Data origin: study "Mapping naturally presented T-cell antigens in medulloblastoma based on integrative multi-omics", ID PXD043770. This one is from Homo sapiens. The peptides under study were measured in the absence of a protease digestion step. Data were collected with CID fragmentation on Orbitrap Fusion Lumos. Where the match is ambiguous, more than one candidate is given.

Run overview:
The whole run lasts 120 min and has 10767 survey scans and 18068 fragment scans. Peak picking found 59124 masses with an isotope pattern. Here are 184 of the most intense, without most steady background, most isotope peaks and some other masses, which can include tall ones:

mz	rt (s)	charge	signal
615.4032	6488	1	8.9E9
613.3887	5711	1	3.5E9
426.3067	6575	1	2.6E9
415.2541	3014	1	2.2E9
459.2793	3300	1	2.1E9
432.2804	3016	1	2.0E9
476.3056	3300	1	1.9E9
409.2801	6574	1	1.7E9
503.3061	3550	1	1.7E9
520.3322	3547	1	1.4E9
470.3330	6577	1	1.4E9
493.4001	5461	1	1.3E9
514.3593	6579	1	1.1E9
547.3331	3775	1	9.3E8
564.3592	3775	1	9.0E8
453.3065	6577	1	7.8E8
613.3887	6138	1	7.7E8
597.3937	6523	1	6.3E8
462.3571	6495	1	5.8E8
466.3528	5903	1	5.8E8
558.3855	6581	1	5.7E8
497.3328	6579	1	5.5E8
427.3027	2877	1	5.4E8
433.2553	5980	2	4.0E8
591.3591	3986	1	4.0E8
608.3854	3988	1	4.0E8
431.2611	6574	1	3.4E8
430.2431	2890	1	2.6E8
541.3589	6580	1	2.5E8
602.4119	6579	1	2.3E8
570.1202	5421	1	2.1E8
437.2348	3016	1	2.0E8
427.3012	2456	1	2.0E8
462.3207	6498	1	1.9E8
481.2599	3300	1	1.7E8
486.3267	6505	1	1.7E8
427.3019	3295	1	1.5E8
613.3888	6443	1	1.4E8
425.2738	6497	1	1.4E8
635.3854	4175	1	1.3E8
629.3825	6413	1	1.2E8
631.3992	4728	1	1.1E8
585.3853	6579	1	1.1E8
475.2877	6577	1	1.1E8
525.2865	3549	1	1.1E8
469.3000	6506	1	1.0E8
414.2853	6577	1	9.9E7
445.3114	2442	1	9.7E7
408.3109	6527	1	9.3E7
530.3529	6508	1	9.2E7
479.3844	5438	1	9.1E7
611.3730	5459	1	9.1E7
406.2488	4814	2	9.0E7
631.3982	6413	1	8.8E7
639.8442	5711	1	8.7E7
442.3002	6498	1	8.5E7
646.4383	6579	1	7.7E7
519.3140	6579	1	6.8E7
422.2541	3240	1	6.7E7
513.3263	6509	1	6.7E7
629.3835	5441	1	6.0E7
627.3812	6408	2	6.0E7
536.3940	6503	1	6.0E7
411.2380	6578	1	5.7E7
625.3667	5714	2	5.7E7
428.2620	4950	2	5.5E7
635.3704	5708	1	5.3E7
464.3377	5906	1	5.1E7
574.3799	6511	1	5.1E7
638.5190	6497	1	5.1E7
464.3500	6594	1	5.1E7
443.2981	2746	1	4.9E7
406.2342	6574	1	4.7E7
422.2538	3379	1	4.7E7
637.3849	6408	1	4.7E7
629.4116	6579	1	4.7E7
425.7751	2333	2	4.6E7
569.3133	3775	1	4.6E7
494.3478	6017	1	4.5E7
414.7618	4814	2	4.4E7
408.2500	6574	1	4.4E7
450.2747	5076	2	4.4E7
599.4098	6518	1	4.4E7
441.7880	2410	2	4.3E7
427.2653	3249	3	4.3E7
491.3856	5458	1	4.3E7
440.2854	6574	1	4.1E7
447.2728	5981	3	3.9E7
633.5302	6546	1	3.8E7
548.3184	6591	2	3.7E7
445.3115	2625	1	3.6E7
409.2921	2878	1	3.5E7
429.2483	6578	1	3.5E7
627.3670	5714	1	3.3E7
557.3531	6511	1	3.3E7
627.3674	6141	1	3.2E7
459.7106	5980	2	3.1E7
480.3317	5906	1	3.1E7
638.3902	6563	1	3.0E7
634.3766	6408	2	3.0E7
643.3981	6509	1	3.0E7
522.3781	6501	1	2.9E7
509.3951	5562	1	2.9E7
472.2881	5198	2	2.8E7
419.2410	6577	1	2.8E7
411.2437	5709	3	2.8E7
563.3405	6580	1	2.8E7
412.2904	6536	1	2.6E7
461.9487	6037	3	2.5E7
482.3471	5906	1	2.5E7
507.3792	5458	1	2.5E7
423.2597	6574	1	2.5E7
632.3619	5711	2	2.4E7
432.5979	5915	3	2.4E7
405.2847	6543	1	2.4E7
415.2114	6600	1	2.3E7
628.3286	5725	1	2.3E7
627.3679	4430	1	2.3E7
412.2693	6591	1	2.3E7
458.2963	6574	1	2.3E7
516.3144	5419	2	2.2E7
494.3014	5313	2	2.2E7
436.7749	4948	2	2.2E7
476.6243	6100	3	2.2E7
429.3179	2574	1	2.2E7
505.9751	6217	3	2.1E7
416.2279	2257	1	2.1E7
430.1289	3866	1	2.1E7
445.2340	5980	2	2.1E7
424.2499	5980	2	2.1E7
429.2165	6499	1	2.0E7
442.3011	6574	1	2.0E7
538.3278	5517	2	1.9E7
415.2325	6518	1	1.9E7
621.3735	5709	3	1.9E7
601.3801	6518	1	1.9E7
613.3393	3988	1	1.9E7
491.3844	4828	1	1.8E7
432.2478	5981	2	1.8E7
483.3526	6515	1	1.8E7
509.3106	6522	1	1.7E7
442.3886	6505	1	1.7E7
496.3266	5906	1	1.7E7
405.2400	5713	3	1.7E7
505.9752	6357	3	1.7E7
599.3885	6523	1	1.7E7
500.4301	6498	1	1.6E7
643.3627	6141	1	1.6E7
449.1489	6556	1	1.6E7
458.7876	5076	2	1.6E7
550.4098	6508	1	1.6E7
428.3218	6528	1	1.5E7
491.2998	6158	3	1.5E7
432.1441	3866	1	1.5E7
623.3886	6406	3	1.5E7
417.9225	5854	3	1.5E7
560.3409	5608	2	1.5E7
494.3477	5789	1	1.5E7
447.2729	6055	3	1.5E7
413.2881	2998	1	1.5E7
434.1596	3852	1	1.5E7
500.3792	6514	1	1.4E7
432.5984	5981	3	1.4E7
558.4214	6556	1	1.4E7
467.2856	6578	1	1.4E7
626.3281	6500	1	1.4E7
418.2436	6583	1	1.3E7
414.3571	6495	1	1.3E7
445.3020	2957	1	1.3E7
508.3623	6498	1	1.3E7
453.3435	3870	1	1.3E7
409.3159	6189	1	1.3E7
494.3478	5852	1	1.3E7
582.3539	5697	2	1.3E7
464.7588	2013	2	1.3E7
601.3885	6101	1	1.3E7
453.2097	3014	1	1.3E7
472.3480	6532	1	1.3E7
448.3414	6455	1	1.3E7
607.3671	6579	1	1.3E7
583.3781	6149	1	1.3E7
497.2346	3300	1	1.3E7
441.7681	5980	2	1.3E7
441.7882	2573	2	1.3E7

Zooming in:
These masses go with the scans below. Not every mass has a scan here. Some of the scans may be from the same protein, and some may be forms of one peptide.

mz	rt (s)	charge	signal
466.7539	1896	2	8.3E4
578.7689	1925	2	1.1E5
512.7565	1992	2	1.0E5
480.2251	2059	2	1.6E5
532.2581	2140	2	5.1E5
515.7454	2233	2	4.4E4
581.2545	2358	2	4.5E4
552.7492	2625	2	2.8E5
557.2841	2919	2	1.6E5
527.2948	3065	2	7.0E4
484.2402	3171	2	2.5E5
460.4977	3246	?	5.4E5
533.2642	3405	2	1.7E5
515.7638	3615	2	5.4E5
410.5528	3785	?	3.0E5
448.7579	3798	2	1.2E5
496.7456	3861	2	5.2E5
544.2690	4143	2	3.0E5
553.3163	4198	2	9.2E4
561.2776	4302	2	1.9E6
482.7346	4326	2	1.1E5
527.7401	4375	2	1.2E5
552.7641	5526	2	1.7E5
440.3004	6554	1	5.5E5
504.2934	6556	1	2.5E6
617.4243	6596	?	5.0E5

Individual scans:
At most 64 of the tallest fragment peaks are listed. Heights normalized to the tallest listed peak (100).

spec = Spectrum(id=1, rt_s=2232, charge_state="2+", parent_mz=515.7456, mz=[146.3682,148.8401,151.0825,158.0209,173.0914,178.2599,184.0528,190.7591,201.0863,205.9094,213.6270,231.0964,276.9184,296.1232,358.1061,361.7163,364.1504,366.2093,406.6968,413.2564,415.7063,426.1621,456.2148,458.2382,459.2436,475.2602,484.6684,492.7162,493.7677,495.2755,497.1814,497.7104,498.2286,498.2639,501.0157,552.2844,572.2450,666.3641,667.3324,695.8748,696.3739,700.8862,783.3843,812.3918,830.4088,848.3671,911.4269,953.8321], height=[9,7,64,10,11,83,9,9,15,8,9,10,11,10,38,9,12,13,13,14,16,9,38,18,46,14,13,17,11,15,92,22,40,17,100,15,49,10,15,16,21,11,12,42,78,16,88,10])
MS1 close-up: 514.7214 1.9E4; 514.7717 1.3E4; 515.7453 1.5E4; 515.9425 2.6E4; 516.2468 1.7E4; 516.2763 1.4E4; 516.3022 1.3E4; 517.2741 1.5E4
Peak annotations:
y(4): 459.2436
y(6) +AH: 667.3324
y(7) +Y: 830.4088
y(7)(2+): 415.7063
b(2) +AE: 201.0863
b(3) +Y: 364.1504
b(5) +AH: 572.2450
b(8) +PLE: 911.4269
b(8)(2+): 456.2148
y(2)-H2O: 231.0964
y(7)-H2O: 812.3918
y(7)-H2O(2+): 406.6968
a(2): 173.0914
Assignment: AEYAHPLET - confident, 99%

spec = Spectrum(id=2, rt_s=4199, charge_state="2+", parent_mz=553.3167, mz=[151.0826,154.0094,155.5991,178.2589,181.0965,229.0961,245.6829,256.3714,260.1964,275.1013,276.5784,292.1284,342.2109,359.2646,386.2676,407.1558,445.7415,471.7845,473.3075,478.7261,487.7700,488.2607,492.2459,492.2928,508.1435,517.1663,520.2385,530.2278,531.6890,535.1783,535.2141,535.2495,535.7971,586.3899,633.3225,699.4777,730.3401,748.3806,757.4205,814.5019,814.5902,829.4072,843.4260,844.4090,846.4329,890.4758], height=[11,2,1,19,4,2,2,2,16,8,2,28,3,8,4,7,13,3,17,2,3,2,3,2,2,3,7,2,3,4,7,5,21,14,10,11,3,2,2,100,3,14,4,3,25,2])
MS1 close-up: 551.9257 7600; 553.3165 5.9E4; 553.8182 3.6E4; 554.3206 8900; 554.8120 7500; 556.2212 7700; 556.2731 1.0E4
Peak annotations:
y(2) +KL: 260.1964
y(3) +V: 359.2646
y(4) +N: 473.3075
y(5) +L: 586.3899
y(6) +L: 699.4777
y(7) +D: 814.5019
y(8)(2+) +Q: 471.7845
b(2) +YQ: 292.1284
b(3) +D: 407.1558
b(4) +L: 520.2385
b(5) +L: 633.3225
b(7) +NV: 846.4329
b(8)(2+) +K: 487.7700
b(2)-NH3: 275.1013
b(6)-NH3: 730.3401
b(7)-NH3: 829.4072
a(4): 492.2459
int NVK: 342.2109
Assignment: YQDLLNVKL - confident, 99%

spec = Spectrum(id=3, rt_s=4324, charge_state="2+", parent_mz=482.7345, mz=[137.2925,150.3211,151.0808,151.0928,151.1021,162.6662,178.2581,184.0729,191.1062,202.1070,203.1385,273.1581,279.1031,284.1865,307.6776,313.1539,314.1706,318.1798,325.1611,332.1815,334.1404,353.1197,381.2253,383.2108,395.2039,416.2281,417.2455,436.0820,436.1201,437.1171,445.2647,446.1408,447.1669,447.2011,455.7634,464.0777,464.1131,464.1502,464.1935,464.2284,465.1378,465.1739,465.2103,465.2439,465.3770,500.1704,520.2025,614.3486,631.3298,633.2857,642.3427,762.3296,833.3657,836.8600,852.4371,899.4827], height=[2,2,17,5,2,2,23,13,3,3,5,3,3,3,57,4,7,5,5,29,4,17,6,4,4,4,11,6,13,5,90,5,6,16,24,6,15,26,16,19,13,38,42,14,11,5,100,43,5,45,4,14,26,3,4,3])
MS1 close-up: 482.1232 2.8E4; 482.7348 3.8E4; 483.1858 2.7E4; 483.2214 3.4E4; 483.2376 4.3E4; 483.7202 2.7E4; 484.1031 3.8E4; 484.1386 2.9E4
Peak annotations:
y(2) +AI: 203.1385
y(3) +E: 332.1815
y(4) +I: 445.2647
y(6) +GE: 631.3298
b(3) +GEF: 334.1404
b(5) +GE: 520.2025
b(6) +I: 633.2857
b(7) +E: 762.3296
b(8) +A: 833.3657
y(3)-H2O: 314.1706
Assignment: GEFGEIEAI - confident, 99%

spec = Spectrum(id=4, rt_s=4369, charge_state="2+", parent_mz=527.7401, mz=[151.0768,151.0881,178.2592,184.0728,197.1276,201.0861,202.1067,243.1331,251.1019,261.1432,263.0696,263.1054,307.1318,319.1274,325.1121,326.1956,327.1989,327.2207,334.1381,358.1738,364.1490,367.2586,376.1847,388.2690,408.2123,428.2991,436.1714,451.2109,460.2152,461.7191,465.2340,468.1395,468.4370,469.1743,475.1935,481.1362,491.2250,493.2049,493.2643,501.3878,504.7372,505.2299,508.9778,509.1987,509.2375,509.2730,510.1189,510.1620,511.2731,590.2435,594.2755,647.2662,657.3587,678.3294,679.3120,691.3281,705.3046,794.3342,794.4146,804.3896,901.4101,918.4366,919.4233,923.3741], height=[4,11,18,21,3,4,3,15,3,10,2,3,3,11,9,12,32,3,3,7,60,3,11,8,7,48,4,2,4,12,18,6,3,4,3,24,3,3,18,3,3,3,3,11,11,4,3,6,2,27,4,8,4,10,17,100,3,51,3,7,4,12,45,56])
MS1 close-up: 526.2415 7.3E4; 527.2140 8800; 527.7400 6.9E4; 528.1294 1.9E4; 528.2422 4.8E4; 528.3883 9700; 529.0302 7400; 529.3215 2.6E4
Peak annotations:
y(2) +EI: 261.1432
y(3) +F: 408.2123
y(4) +G: 465.2340
y(5) +E: 594.2755
y(6) +P: 691.3281
b(2) +AE: 201.0861
b(3) +Y: 364.1490
b(5) +PE: 590.2435
b(6) +G: 647.2662
b(7) +F: 794.3342
b(8) +E: 923.3741
y(2)-H2O: 243.1331
int EGF: 334.1381
Assignment: AEYPEGFEI - confident, 99%

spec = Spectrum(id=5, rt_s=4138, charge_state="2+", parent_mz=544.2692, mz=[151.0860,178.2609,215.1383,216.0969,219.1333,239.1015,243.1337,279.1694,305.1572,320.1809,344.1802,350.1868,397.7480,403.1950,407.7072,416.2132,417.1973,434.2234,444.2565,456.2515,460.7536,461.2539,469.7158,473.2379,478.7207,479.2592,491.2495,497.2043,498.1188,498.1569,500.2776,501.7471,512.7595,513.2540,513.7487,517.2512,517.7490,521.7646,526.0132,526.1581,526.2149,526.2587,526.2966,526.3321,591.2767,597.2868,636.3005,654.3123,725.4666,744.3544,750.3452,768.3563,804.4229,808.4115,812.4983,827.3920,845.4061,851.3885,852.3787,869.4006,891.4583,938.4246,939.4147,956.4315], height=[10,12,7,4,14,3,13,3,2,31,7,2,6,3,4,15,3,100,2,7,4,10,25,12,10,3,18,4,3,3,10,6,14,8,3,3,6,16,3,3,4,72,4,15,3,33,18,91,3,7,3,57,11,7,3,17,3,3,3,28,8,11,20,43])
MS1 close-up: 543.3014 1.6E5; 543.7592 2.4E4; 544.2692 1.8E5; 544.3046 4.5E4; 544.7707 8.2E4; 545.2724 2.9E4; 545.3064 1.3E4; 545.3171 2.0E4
Peak annotations:
y(2) +SI: 219.1333
y(3) +T: 320.1809
y(4) +N: 434.2234
y(5) +Y: 597.2868
y(6) +F: 744.3544
y(7) +T: 845.4061
b(2) +IE: 243.1337
b(3) +T: 344.1802
b(4) +F: 491.2495
b(5) +Y: 654.3123
b(6) +N: 768.3563
b(7) +T: 869.4006
b(8) +S: 956.4315
y(4)-H2O: 416.2132
y(4)-NH3: 417.1973
y(7)-H2O: 827.3920
b(4)-H2O: 473.2379
b(5)-H2O: 636.3005
b(6)-H2O: 750.3452
b(7)-H2O: 851.3885
b(7)-NH3: 852.3787
b(8)-H2O: 938.4246
b(8)-NH3: 939.4147
a(2): 215.1383
int NT: 216.0969
Assignment: IETFYNTSI - confident, 98%

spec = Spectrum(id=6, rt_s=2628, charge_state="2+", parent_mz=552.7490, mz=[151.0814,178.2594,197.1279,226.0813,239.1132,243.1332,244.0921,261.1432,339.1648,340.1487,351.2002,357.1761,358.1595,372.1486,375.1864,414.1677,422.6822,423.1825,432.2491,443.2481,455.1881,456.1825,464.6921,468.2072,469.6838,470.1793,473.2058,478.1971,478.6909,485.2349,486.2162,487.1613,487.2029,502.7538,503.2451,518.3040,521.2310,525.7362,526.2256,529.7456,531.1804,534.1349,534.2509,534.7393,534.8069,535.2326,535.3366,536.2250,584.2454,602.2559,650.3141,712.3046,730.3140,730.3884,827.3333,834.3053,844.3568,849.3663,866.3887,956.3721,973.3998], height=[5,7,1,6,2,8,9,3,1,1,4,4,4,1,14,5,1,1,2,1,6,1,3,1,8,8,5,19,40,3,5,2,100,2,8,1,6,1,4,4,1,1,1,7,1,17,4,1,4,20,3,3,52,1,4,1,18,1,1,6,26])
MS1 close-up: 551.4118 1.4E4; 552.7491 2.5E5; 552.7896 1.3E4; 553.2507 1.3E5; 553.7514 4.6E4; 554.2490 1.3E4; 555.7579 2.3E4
Peak annotations:
y(2) +EL: 261.1432
y(3) +N: 375.1864
y(4) +Q: 503.2451
y(5) +F: 650.3141
y(7) +DT: 866.3887
b(2) +TH: 239.1132
b(4) +DT: 455.1881
b(5) +F: 602.2559
b(6) +Q: 730.3140
b(7) +N: 844.3568
b(7)(2+): 422.6822
b(8) +E: 973.3998
b(8)(2+): 487.2029
y(2)-H2O: 243.1332
y(3)-H2O: 357.1761
y(3)-NH3: 358.1595
y(4)-H2O: 485.2349
y(4)-NH3: 486.2162
y(7)-NH3: 849.3663
b(5)-H2O: 584.2454
b(6)-H2O: 712.3046
b(7)-NH3: 827.3333
b(7)-NH3(2+): 414.1677
b(8)-NH3: 956.3721
b(8)-H2O(2+): 478.1971
b(8)-NH3(2+): 478.6909
int NE-H2O: 226.0813
int NE: 244.0921
int QNE: 372.1486
Assignment: THDTFQNEL - confident, 99%

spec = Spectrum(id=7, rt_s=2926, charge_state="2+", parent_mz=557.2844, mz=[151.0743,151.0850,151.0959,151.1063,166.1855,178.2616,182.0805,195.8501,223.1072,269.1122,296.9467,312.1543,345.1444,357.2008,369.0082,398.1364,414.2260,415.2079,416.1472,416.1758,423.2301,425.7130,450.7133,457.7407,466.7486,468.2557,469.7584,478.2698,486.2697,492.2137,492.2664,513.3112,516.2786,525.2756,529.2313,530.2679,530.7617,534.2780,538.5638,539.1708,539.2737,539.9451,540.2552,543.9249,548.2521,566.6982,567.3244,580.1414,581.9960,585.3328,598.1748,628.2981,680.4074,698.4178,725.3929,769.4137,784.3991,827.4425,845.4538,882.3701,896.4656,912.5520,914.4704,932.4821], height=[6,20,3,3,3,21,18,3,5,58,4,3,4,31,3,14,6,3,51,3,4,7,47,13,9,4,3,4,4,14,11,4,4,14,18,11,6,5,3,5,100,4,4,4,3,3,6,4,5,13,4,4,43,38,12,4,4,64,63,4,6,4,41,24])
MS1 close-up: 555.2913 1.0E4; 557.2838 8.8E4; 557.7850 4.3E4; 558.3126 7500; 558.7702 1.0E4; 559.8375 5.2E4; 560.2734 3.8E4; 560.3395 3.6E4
Peak annotations:
y(1) +Y: 182.0805
y(2) +S: 269.1122
y(3) +M(+15.99): 416.1472
y(4) +L: 529.2313
y(5) +V: 628.2981
y(6) +R: 784.3991
b(4): 486.2697
b(5) +V: 585.3328
b(6) +L: 698.4178
b(7) +M(+15.99): 845.4538
b(7)(2+): 423.2301
b(8) +S: 932.4821
b(8)(2+): 466.7486
y(3)-H2O: 398.1364
b(3)-H2O: 312.1543
b(4)-H2O: 468.2557
b(5)-H2O: 567.3244
b(6)-H2O: 680.4074
b(7)-H2O: 827.4425
b(7)-H2O(2+): 414.2260
b(8)-H2O: 914.4704
b(8)-H2O(2+): 457.7407
Assignment: ETVRVLM(+15.99)SY - confident, 99%

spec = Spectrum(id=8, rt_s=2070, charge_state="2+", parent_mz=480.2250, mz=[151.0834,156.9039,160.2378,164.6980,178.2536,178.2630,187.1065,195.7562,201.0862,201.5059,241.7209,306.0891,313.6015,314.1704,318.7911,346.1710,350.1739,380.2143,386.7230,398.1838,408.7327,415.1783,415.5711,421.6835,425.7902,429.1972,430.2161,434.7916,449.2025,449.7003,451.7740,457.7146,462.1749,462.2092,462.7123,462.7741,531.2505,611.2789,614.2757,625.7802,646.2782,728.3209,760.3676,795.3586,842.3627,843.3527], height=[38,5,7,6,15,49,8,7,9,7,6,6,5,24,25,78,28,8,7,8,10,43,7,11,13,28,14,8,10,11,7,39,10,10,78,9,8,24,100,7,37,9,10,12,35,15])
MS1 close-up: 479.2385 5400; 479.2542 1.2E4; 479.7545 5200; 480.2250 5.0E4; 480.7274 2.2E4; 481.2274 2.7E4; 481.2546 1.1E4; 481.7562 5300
Peak annotations:
y(3) +NNV: 346.1710
y(5) +GQ: 531.2505
y(6) +D: 646.2782
b(2) +AE: 201.0862
b(3) +I: 314.1704
b(4) +D: 429.1972
b(6) +GQ: 614.2757
b(7) +N: 728.3209
b(8) +N: 842.3627
int EIDG: 415.1783
Assignment: AEIDGQNNV - confident, 99%

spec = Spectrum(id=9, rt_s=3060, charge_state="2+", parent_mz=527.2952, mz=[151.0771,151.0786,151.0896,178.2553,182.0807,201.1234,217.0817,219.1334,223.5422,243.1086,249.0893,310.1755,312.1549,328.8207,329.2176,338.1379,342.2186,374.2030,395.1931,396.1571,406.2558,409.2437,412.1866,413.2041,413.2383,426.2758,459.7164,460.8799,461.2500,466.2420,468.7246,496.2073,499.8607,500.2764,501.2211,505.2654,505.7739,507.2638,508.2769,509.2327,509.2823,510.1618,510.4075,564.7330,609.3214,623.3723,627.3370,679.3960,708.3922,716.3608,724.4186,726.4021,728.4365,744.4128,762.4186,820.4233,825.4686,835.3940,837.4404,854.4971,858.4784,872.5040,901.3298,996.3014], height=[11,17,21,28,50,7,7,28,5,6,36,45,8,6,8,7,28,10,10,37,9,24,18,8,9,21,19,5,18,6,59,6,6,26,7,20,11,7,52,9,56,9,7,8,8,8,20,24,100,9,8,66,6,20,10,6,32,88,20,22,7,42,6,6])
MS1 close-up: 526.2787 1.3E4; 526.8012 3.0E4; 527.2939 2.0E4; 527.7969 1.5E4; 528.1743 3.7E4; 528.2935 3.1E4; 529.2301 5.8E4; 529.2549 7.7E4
Peak annotations:
y(1) +Y: 182.0807
y(2) +K: 310.1755
y(3) +V: 409.2437
y(5) +LT: 623.3723
y(6) +T: 724.4186
y(7) +T: 825.4686
y(7)(2+): 413.2383
b(7): 744.4128
b(8) +K: 872.5040
b(3)-H2O: 312.1549
b(4)-H2O: 413.2041
b(6)-H2O: 627.3370
b(7)-H2O: 726.4021
b(8)-H2O: 854.4971
a(2): 201.1234
int TVK: 329.2176
Assignment: EVTTLTVKY - confident, 99%

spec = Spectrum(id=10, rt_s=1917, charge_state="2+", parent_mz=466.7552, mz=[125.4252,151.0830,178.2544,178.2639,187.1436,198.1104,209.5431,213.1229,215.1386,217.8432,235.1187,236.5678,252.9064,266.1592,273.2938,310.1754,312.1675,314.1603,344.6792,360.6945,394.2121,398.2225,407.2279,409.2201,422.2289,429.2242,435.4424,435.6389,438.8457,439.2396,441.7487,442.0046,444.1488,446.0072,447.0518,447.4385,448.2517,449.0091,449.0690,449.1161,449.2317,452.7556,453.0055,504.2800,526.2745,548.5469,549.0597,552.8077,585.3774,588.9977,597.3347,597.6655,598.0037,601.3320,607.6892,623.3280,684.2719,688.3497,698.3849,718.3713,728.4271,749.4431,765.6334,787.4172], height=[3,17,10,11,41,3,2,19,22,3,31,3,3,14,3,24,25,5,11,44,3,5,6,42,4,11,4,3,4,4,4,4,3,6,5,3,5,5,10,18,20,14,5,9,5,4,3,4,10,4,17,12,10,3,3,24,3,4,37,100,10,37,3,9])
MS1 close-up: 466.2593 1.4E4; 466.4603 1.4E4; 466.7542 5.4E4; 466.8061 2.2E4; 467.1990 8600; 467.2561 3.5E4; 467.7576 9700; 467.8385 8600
Peak annotations: none
Assignment: no peptide assigned

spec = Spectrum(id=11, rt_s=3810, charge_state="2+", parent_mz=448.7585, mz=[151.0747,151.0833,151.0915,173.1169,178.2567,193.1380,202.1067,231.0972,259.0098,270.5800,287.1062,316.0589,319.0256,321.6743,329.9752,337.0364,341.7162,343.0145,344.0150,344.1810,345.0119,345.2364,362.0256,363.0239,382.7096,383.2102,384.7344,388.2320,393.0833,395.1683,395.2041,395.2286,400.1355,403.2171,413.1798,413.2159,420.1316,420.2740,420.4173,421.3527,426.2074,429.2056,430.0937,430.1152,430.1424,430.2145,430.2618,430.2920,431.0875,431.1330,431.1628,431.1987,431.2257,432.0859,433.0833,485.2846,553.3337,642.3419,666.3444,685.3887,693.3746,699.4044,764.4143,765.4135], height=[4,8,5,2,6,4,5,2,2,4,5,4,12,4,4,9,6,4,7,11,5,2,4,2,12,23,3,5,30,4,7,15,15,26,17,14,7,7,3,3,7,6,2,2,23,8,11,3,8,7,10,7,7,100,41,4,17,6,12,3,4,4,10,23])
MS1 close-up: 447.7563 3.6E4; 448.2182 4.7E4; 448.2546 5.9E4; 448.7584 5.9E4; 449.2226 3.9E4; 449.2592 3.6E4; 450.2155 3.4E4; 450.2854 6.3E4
Peak annotations:
y(6): 553.3337
b(2) +TE: 231.0972
b(3) +I: 344.1810
b(7): 666.3444
b(8) +V: 765.4135
Assignment: TEIPPGAVI - fairly confident, 90%

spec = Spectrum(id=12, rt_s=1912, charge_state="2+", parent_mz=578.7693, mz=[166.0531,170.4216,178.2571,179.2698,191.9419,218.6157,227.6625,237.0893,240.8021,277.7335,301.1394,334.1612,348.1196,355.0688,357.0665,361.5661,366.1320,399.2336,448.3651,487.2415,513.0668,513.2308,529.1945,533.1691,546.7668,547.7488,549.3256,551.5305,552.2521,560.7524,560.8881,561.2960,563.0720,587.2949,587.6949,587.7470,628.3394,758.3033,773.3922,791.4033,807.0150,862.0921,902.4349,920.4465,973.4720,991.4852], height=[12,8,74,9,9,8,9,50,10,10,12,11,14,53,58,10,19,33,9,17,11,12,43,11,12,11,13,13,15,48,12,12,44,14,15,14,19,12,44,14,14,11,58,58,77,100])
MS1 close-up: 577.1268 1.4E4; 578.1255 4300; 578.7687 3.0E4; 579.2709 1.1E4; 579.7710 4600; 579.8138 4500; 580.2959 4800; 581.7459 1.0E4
Peak annotations:
y(1) +M(+15.99): 166.0531
y(2) +A: 237.0893
y(3) +E: 366.1320
y(4) +Y: 529.1945
y(6) +TQ: 758.3033
b(3) +EIR: 399.2336
b(5) +TQ: 628.3394
b(6) +Y: 791.4033
b(7) +E: 920.4465
b(8) +A: 991.4852
y(3)-H2O: 348.1196
b(6)-H2O: 773.3922
b(7)-H2O: 902.4349
b(8)-H2O: 973.4720
b(8)-H2O(2+): 487.2415
prec-CH4SO(2+): 546.7668
Assignment: EIRTQYEAM(+15.99) - confident, 99%

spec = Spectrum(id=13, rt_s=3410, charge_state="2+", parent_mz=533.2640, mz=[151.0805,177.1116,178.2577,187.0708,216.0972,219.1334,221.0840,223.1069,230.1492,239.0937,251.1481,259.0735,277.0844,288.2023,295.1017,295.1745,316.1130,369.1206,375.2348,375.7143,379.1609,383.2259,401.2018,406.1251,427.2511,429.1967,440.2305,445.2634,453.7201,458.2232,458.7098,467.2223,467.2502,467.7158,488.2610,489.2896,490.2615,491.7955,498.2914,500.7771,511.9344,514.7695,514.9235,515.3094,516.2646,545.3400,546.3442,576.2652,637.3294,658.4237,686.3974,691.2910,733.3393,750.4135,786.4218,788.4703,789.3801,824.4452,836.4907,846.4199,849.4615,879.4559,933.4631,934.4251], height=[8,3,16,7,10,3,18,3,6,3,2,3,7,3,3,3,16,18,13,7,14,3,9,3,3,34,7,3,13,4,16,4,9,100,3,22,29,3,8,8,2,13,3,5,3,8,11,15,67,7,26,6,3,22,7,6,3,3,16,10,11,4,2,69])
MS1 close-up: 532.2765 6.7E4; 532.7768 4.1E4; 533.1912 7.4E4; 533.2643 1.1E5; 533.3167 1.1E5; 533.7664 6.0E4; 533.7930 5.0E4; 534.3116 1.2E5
Peak annotations:
y(2) +RI: 288.2023
y(3) +S: 375.2348
y(4) +D: 490.2615
y(5) +F: 637.3294
y(6) +I: 750.4135
y(6)(2+): 375.7143
y(7) +E: 879.4559
y(7)(2+): 440.2305
b(2) +GE: 187.0708
b(3) +E: 316.1130
b(4) +I: 429.1967
b(5) +F: 576.2652
b(6) +D: 691.2910
b(8) +SR: 934.4251
b(8)(2+): 467.7158
b(8)-H2O(2+): 458.7098
a(4): 401.2018
Assignment: GEEIFDSRI - confident, 99%

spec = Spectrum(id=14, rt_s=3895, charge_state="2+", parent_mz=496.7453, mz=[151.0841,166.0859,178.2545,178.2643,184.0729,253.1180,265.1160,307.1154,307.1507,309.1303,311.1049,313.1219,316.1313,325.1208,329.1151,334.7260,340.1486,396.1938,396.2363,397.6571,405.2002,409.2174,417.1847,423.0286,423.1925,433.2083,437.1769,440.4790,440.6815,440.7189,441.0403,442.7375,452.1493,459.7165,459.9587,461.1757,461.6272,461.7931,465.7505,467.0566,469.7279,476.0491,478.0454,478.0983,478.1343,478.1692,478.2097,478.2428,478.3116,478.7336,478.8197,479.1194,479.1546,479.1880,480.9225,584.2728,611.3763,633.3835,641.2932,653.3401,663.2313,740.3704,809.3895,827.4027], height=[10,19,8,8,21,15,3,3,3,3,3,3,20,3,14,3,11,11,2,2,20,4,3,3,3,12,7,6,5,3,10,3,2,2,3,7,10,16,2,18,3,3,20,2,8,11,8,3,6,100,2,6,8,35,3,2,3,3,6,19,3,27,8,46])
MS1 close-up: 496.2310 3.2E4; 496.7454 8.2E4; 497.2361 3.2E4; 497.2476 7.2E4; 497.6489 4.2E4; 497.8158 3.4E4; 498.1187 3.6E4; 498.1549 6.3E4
Peak annotations:
y(1) +F: 166.0859
y(2) +S: 253.1180
y(3) +S: 340.1486
y(5) +PF: 584.2728
y(6) +G: 641.2932
b(4): 409.2174
b(6) +PF: 653.3401
b(7) +S: 740.3704
b(8) +S: 827.4027
b(8)-H2O: 809.3895
b(8)-H2O(2+): 405.2002
Assignment: HTIGPFSSF - confident, 99%

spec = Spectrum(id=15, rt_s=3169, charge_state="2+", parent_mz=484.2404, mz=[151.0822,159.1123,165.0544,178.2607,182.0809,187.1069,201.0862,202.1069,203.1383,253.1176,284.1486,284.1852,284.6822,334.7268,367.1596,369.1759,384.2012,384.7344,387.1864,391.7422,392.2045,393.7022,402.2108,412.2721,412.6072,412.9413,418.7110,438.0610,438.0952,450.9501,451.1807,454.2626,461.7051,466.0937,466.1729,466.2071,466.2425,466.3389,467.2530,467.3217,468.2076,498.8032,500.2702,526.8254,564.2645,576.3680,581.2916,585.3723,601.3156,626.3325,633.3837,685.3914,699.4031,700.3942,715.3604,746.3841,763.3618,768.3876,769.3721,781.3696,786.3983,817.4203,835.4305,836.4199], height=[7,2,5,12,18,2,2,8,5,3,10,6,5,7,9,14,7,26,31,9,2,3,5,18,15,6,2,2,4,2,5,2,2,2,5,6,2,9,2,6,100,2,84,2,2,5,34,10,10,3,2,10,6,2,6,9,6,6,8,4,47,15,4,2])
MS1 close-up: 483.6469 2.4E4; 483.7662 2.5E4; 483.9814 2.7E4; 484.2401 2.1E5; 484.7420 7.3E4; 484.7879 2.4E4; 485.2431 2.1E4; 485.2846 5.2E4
Peak annotations:
y(1) +Y: 182.0809
y(2) +A: 253.1176
y(4) +SQ: 468.2076
y(5) +L: 581.2916
b(3) +EEK: 387.1864
b(4) +L: 500.2702
b(6) +SQ: 715.3604
b(7) +A: 786.3983
b(7)(2+): 393.7022
y(4)-NH3: 451.1807
y(5)-NH3: 564.2645
b(3)-H2O: 369.1759
b(7)-H2O: 768.3876
b(7)-NH3: 769.3721
Assignment: EEKLSQAY - fairly confident, 95%

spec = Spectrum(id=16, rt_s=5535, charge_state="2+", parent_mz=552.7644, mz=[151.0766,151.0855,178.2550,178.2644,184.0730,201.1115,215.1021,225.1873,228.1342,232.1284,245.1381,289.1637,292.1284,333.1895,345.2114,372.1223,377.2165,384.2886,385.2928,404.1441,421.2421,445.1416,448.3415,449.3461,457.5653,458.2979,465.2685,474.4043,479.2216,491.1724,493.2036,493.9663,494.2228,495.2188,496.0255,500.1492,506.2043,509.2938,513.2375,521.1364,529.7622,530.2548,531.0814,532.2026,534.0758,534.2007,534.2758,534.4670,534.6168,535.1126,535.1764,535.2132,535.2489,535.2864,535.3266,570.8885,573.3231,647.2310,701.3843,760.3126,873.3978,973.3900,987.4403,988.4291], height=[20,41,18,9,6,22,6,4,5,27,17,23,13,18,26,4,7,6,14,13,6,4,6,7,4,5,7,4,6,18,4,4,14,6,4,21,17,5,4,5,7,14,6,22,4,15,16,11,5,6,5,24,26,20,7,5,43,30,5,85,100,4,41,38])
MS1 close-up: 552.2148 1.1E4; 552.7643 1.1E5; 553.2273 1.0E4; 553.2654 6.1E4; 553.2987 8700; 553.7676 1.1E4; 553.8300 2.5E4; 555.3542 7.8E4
Peak annotations:
y(2) +NV: 232.1284
y(3) +L: 345.2114
y(4) +L: 458.2979
y(5) +D: 573.3231
y(6) +Q: 701.3843
b(3) +(-17.03)-QEY: 404.1441
b(4) +Q: 532.2026
b(5) +D: 647.2310
b(6) +L: 760.3126
b(7) +L: 873.3978
b(8) +N: 987.4403
y(2)-NH3: 215.1021
int LN: 228.1342
int YQ: 292.1284
Assignment: (-17.03)-QEYQDLLNV - confident, 99%

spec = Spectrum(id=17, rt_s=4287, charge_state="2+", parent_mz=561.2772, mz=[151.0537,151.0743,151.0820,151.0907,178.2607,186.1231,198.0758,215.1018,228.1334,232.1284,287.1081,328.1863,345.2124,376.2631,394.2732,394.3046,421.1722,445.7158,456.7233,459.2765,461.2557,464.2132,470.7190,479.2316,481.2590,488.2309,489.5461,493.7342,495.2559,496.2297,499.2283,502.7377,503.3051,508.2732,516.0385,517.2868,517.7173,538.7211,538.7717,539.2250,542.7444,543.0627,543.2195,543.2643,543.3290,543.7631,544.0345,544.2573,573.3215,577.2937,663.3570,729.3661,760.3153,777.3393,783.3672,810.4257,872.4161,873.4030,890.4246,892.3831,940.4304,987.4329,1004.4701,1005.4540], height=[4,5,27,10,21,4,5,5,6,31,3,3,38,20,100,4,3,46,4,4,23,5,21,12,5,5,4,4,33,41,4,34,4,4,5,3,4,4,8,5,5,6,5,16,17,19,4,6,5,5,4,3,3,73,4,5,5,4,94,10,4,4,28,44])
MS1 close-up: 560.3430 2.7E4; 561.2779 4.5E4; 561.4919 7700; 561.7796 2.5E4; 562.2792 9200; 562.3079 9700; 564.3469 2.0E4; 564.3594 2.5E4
Against scan 16, the neutral mass is about 17.03 Da heavier. The peaks in common include scan 16's y(2), y(3) and y(5). Shifted by that mass: scan 16's b(3) to 421.1722, b(6) to 777.3393, b(7) to 890.4246, b(8) to 1004.4701.
Peak annotations:
y(2) +NV: 232.1284
y(3) +L: 345.2124
y(5) +DL: 573.3215
b(3) +QEY: 421.1722
b(6) +QDL: 777.3393
b(7) +L: 890.4246
b(8) +N: 1004.4701
y(2)-NH3: 215.1018
y(3)-NH3: 328.1863
b(6)-NH3: 760.3153
b(7)-H2O: 872.4161
b(7)-NH3: 873.4030
b(8)-NH3: 987.4329
Assignment: QEYQDLLNV - confident, 98%

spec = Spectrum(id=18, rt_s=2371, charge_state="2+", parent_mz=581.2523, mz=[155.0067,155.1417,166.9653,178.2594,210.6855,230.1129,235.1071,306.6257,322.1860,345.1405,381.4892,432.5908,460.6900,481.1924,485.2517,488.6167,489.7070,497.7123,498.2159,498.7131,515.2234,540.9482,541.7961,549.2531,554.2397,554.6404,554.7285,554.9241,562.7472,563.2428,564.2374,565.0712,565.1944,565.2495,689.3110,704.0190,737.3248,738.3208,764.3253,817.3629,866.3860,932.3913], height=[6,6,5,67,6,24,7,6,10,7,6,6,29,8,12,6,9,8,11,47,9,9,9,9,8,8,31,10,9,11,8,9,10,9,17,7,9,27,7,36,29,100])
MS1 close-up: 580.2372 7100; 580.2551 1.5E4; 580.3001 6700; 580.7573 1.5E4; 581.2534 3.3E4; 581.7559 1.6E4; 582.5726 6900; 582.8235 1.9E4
Peak annotations:
y(2) +RF: 322.1860
y(3) +Y: 485.2517
y(5) +GM(+15.99): 689.3110
y(6) +Q: 817.3629
y(7) +D: 932.3913
b(2) +TQ: 230.1129
b(3) +D: 345.1405
b(8)(2+): 498.7131
b(8)-H2O(2+): 489.7070
prec-CH4SO(2+): 549.2531
Assignment: TQDQGM(+15.99)YRF - fairly confident, 95%

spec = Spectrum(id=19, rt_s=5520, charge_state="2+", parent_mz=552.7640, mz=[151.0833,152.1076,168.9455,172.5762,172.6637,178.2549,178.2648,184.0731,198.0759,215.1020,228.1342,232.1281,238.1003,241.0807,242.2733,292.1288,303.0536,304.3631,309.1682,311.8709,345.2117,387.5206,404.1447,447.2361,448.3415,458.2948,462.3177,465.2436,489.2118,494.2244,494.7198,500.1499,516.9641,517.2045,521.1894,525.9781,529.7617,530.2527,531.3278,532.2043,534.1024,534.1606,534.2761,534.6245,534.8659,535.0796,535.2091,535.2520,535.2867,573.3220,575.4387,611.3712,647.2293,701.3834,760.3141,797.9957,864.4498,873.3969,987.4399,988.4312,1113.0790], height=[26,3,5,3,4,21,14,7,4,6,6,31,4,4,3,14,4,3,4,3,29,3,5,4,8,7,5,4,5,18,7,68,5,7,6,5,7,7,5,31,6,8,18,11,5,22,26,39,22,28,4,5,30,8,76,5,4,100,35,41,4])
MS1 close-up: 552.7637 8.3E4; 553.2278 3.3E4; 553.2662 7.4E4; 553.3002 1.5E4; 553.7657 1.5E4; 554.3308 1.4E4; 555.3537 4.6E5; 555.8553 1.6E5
Same precursor as scan 16 and at about the same time. Recurring here: that scan's b(6), b(7), b(8), y(2), y(3), y(4), y(5) and y(6).
Peak annotations:
y(2) +NV: 232.1281
y(3) +L: 345.2117
y(4) +L: 458.2948
y(5) +D: 573.3220
y(6) +Q: 701.3834
y(7) +Y: 864.4498
b(2) +(-17.03)-QE: 241.0807
b(3) +Y: 404.1447
b(4) +Q: 532.2043
b(5) +D: 647.2293
b(6) +L: 760.3141
b(7) +L: 873.3969
b(8) +N: 987.4399
y(2)-NH3: 215.1020
int LN: 228.1342
int YQ: 292.1288
Assignment: (-17.03)-QEYQDLLNV - confident, 99%

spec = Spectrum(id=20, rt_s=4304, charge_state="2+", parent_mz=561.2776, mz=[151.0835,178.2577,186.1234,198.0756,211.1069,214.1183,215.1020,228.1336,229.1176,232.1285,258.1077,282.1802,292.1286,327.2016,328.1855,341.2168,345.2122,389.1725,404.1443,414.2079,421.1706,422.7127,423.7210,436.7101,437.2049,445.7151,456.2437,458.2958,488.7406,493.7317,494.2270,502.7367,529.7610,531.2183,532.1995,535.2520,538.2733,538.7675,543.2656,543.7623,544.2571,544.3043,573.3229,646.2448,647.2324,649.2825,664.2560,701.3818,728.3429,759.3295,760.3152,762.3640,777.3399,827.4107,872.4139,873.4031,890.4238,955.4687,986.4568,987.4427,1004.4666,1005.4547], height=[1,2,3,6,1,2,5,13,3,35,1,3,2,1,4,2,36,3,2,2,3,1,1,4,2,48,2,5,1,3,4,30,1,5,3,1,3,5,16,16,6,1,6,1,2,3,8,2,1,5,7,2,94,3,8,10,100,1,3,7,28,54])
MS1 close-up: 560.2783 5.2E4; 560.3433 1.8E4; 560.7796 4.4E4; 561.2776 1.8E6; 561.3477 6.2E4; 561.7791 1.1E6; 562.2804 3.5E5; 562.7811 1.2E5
The same precursor as scan 17 and at about the same time. The peaks in common include that scan's b(3), b(6), b(7), b(8), y(2), y(3) and y(5).
Peak annotations:
y(2) +NV: 232.1285
y(3) +L: 345.2122
y(4) +L: 458.2958
y(5) +D: 573.3229
y(6) +Q: 701.3818
b(2) +QE: 258.1077
b(3) +Y: 421.1706
b(5) +QD: 664.2560
b(6) +L: 777.3399
b(7) +L: 890.4238
b(8) +N: 1004.4666
y(2)-H2O: 214.1183
y(2)-NH3: 215.1020
y(3)-H2O: 327.2016
y(3)-NH3: 328.1855
b(3)-NH3: 404.1443
b(4)-H2O: 531.2183
b(4)-NH3: 532.1995
b(5)-H2O: 646.2448
b(5)-NH3: 647.2324
b(6)-H2O: 759.3295
b(6)-NH3: 760.3152
b(7)-H2O: 872.4139
b(7)-NH3: 873.4031
b(8)-H2O: 986.4568
b(8)-NH3: 987.4427
int LN: 228.1336
int DL: 229.1176
int YQ: 292.1286
int LLN: 341.2168
int DLLN: 456.2437
Assignment: QEYQDLLNV - confident, 99%

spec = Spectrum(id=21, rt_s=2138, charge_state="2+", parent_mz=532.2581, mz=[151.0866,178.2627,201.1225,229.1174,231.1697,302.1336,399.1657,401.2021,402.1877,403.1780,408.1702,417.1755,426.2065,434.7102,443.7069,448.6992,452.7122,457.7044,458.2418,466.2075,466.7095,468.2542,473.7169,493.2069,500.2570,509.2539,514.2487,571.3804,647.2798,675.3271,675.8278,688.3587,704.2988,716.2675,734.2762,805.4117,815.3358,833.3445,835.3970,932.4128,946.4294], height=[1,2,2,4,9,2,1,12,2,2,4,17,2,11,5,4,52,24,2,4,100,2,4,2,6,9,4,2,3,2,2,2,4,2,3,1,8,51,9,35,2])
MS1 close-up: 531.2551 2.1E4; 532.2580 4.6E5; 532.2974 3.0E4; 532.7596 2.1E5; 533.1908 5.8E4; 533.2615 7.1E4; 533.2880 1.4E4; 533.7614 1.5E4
Peak annotations:
y(2) +VI: 231.1697
y(6): 688.3587
y(7) +M(+15.99): 835.3970
b(2) +VE: 229.1174
b(5) +M(+15.99)RD: 647.2798
b(6) +G: 704.2988
b(7) +E: 833.3445
b(7)(2+): 417.1755
b(8) +V: 932.4128
b(8)(2+): 466.7095
y(8)-H2O: 946.4294
y(8)-H2O(2+): 473.7169
b(4)-CH4SO: 468.2542
b(7)-H2O: 815.3358
b(7)-H2O(2+): 408.1702
b(8)-H2O(2+): 457.7044
a(2): 201.1225
prec-CH4SO(2+): 500.2570
Assignment: VEM(+15.99)RDGEVI - confident, 99%

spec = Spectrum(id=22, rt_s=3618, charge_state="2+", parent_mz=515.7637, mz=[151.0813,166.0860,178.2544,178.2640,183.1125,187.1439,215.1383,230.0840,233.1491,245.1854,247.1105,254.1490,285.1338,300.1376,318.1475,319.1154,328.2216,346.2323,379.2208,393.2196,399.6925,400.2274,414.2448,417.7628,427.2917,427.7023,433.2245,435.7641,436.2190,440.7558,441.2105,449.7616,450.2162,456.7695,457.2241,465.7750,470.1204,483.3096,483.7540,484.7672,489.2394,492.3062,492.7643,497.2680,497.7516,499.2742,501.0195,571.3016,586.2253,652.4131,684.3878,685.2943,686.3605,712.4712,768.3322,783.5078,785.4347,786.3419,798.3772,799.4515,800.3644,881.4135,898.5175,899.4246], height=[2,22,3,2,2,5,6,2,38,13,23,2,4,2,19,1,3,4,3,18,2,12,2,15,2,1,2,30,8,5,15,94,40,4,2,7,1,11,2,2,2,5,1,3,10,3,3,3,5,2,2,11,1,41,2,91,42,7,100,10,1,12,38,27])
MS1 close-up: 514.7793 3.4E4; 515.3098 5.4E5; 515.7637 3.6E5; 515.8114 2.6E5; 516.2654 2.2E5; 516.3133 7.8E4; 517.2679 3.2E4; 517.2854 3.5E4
Peak annotations:
y(2) +TL: 233.1491
y(3) +I: 346.2323
b(2) +FH: 285.1338
b(5) +EGD: 586.2253
b(6) +V: 685.2943
b(7) +I: 798.3772
b(7)(2+): 399.6925
b(8) +T: 899.4246
b(8)(2+): 450.2162
y(2)-H2O: 215.1383
y(3)-H2O: 328.2216
y(4)-H2O: 427.2917
y(8)-H2O(2+): 433.2245
b(8)-H2O: 881.4135
b(8)-H2O(2+): 441.2105
Assignment: FHEGDVITL - confident, 99%
Probable second peptide in the scan: VM(+15.99)APRTLLL [z=2] - y(2) 245.1854, b(2) 247.1105, b(3) 318.1475, b(5) 571.3016, y(6) 712.4712, y(7) 783.5078, b(7) 785.4347, b(8) 898.5175

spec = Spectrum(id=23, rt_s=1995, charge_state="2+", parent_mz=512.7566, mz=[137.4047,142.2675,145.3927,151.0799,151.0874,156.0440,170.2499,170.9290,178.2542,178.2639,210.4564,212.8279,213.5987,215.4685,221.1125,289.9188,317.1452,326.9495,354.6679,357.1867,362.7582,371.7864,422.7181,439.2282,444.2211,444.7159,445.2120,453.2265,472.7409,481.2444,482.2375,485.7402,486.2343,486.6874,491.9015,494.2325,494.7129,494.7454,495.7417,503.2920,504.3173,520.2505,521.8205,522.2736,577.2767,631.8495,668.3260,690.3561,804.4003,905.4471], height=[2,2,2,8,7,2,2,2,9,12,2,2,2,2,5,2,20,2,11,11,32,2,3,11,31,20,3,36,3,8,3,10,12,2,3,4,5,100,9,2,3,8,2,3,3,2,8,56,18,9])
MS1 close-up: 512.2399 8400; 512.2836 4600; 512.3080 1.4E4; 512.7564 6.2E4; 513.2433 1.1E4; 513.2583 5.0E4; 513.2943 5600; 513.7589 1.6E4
Peak annotations:
y(2) +TT: 221.1125
y(6): 668.3260
b(3) +AER: 357.1867
b(4) +Y: 520.2505
b(5) +G: 577.2767
b(6) +I: 690.3561
b(7) +N: 804.4003
b(8) +T: 905.4471
b(8)(2+): 453.2265
y(3)-H2O: 317.1452
b(8)-H2O(2+): 444.2211
b(8)-NH3(2+): 444.7159
Assignment: AERYGINTT - confident, 99%

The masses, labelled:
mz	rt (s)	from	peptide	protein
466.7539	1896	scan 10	no label	-
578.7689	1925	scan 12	EIRTQYEAM(+15.99)	GFAP
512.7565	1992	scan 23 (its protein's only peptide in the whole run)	AERYGINTT	TAGLN2 (rests on one peptide)
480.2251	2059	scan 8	AEIDGQNNV	CRYBG3
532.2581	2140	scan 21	VEM(+15.99)RDGEVI	GFAP
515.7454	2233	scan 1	AEYAHPLET	MSMO1
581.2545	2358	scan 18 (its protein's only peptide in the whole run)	TQDQGM(+15.99)YRF	ARFGEF1 (rests on one peptide)
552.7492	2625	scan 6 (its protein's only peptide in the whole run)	THDTFQNEL	KLHL9 (rests on one peptide)
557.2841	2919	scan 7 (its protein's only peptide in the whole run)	ETVRVLM(+15.99)SY	MMP25 (rests on one peptide)
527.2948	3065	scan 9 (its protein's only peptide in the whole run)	EVTTLTVKY	PCDH12 (rests on one peptide)
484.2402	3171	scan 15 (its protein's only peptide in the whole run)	EEKLSQAY	LSM12 (rests on one peptide)
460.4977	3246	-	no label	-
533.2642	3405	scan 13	GEEIFDSRI	GIMAP7
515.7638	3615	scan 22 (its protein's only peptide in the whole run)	FHEGDVITL	SH3GL1 (rests on one peptide)
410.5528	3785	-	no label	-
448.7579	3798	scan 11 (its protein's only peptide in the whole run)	TEIPPGAVI	ZSCAN29 (rests on one peptide)
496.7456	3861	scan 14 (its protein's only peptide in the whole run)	HTIGPFSSF	TTLL5 (rests on one peptide)
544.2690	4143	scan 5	IETFYNTSI	EIF4A1
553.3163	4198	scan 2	YQDLLNVKL	GFAP
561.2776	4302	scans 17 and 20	QEYQDLLNV	GFAP
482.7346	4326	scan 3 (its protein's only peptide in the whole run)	GEFGEIEAI	HNRNPAB (rests on one peptide)
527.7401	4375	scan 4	AEYPEGFEI	ACSL4
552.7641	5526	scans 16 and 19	(-17.03)-QEYQDLLNV	GFAP
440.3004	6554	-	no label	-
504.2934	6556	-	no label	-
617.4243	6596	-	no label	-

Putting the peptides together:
- Scans 2, 12, 16, 17, 19, 20 and 21: 4 peptides of Glial fibrillary acidic protein (GFAP, P14136). These scans cover residues 237-245, 347-357 and 413-421 of its 432 residues.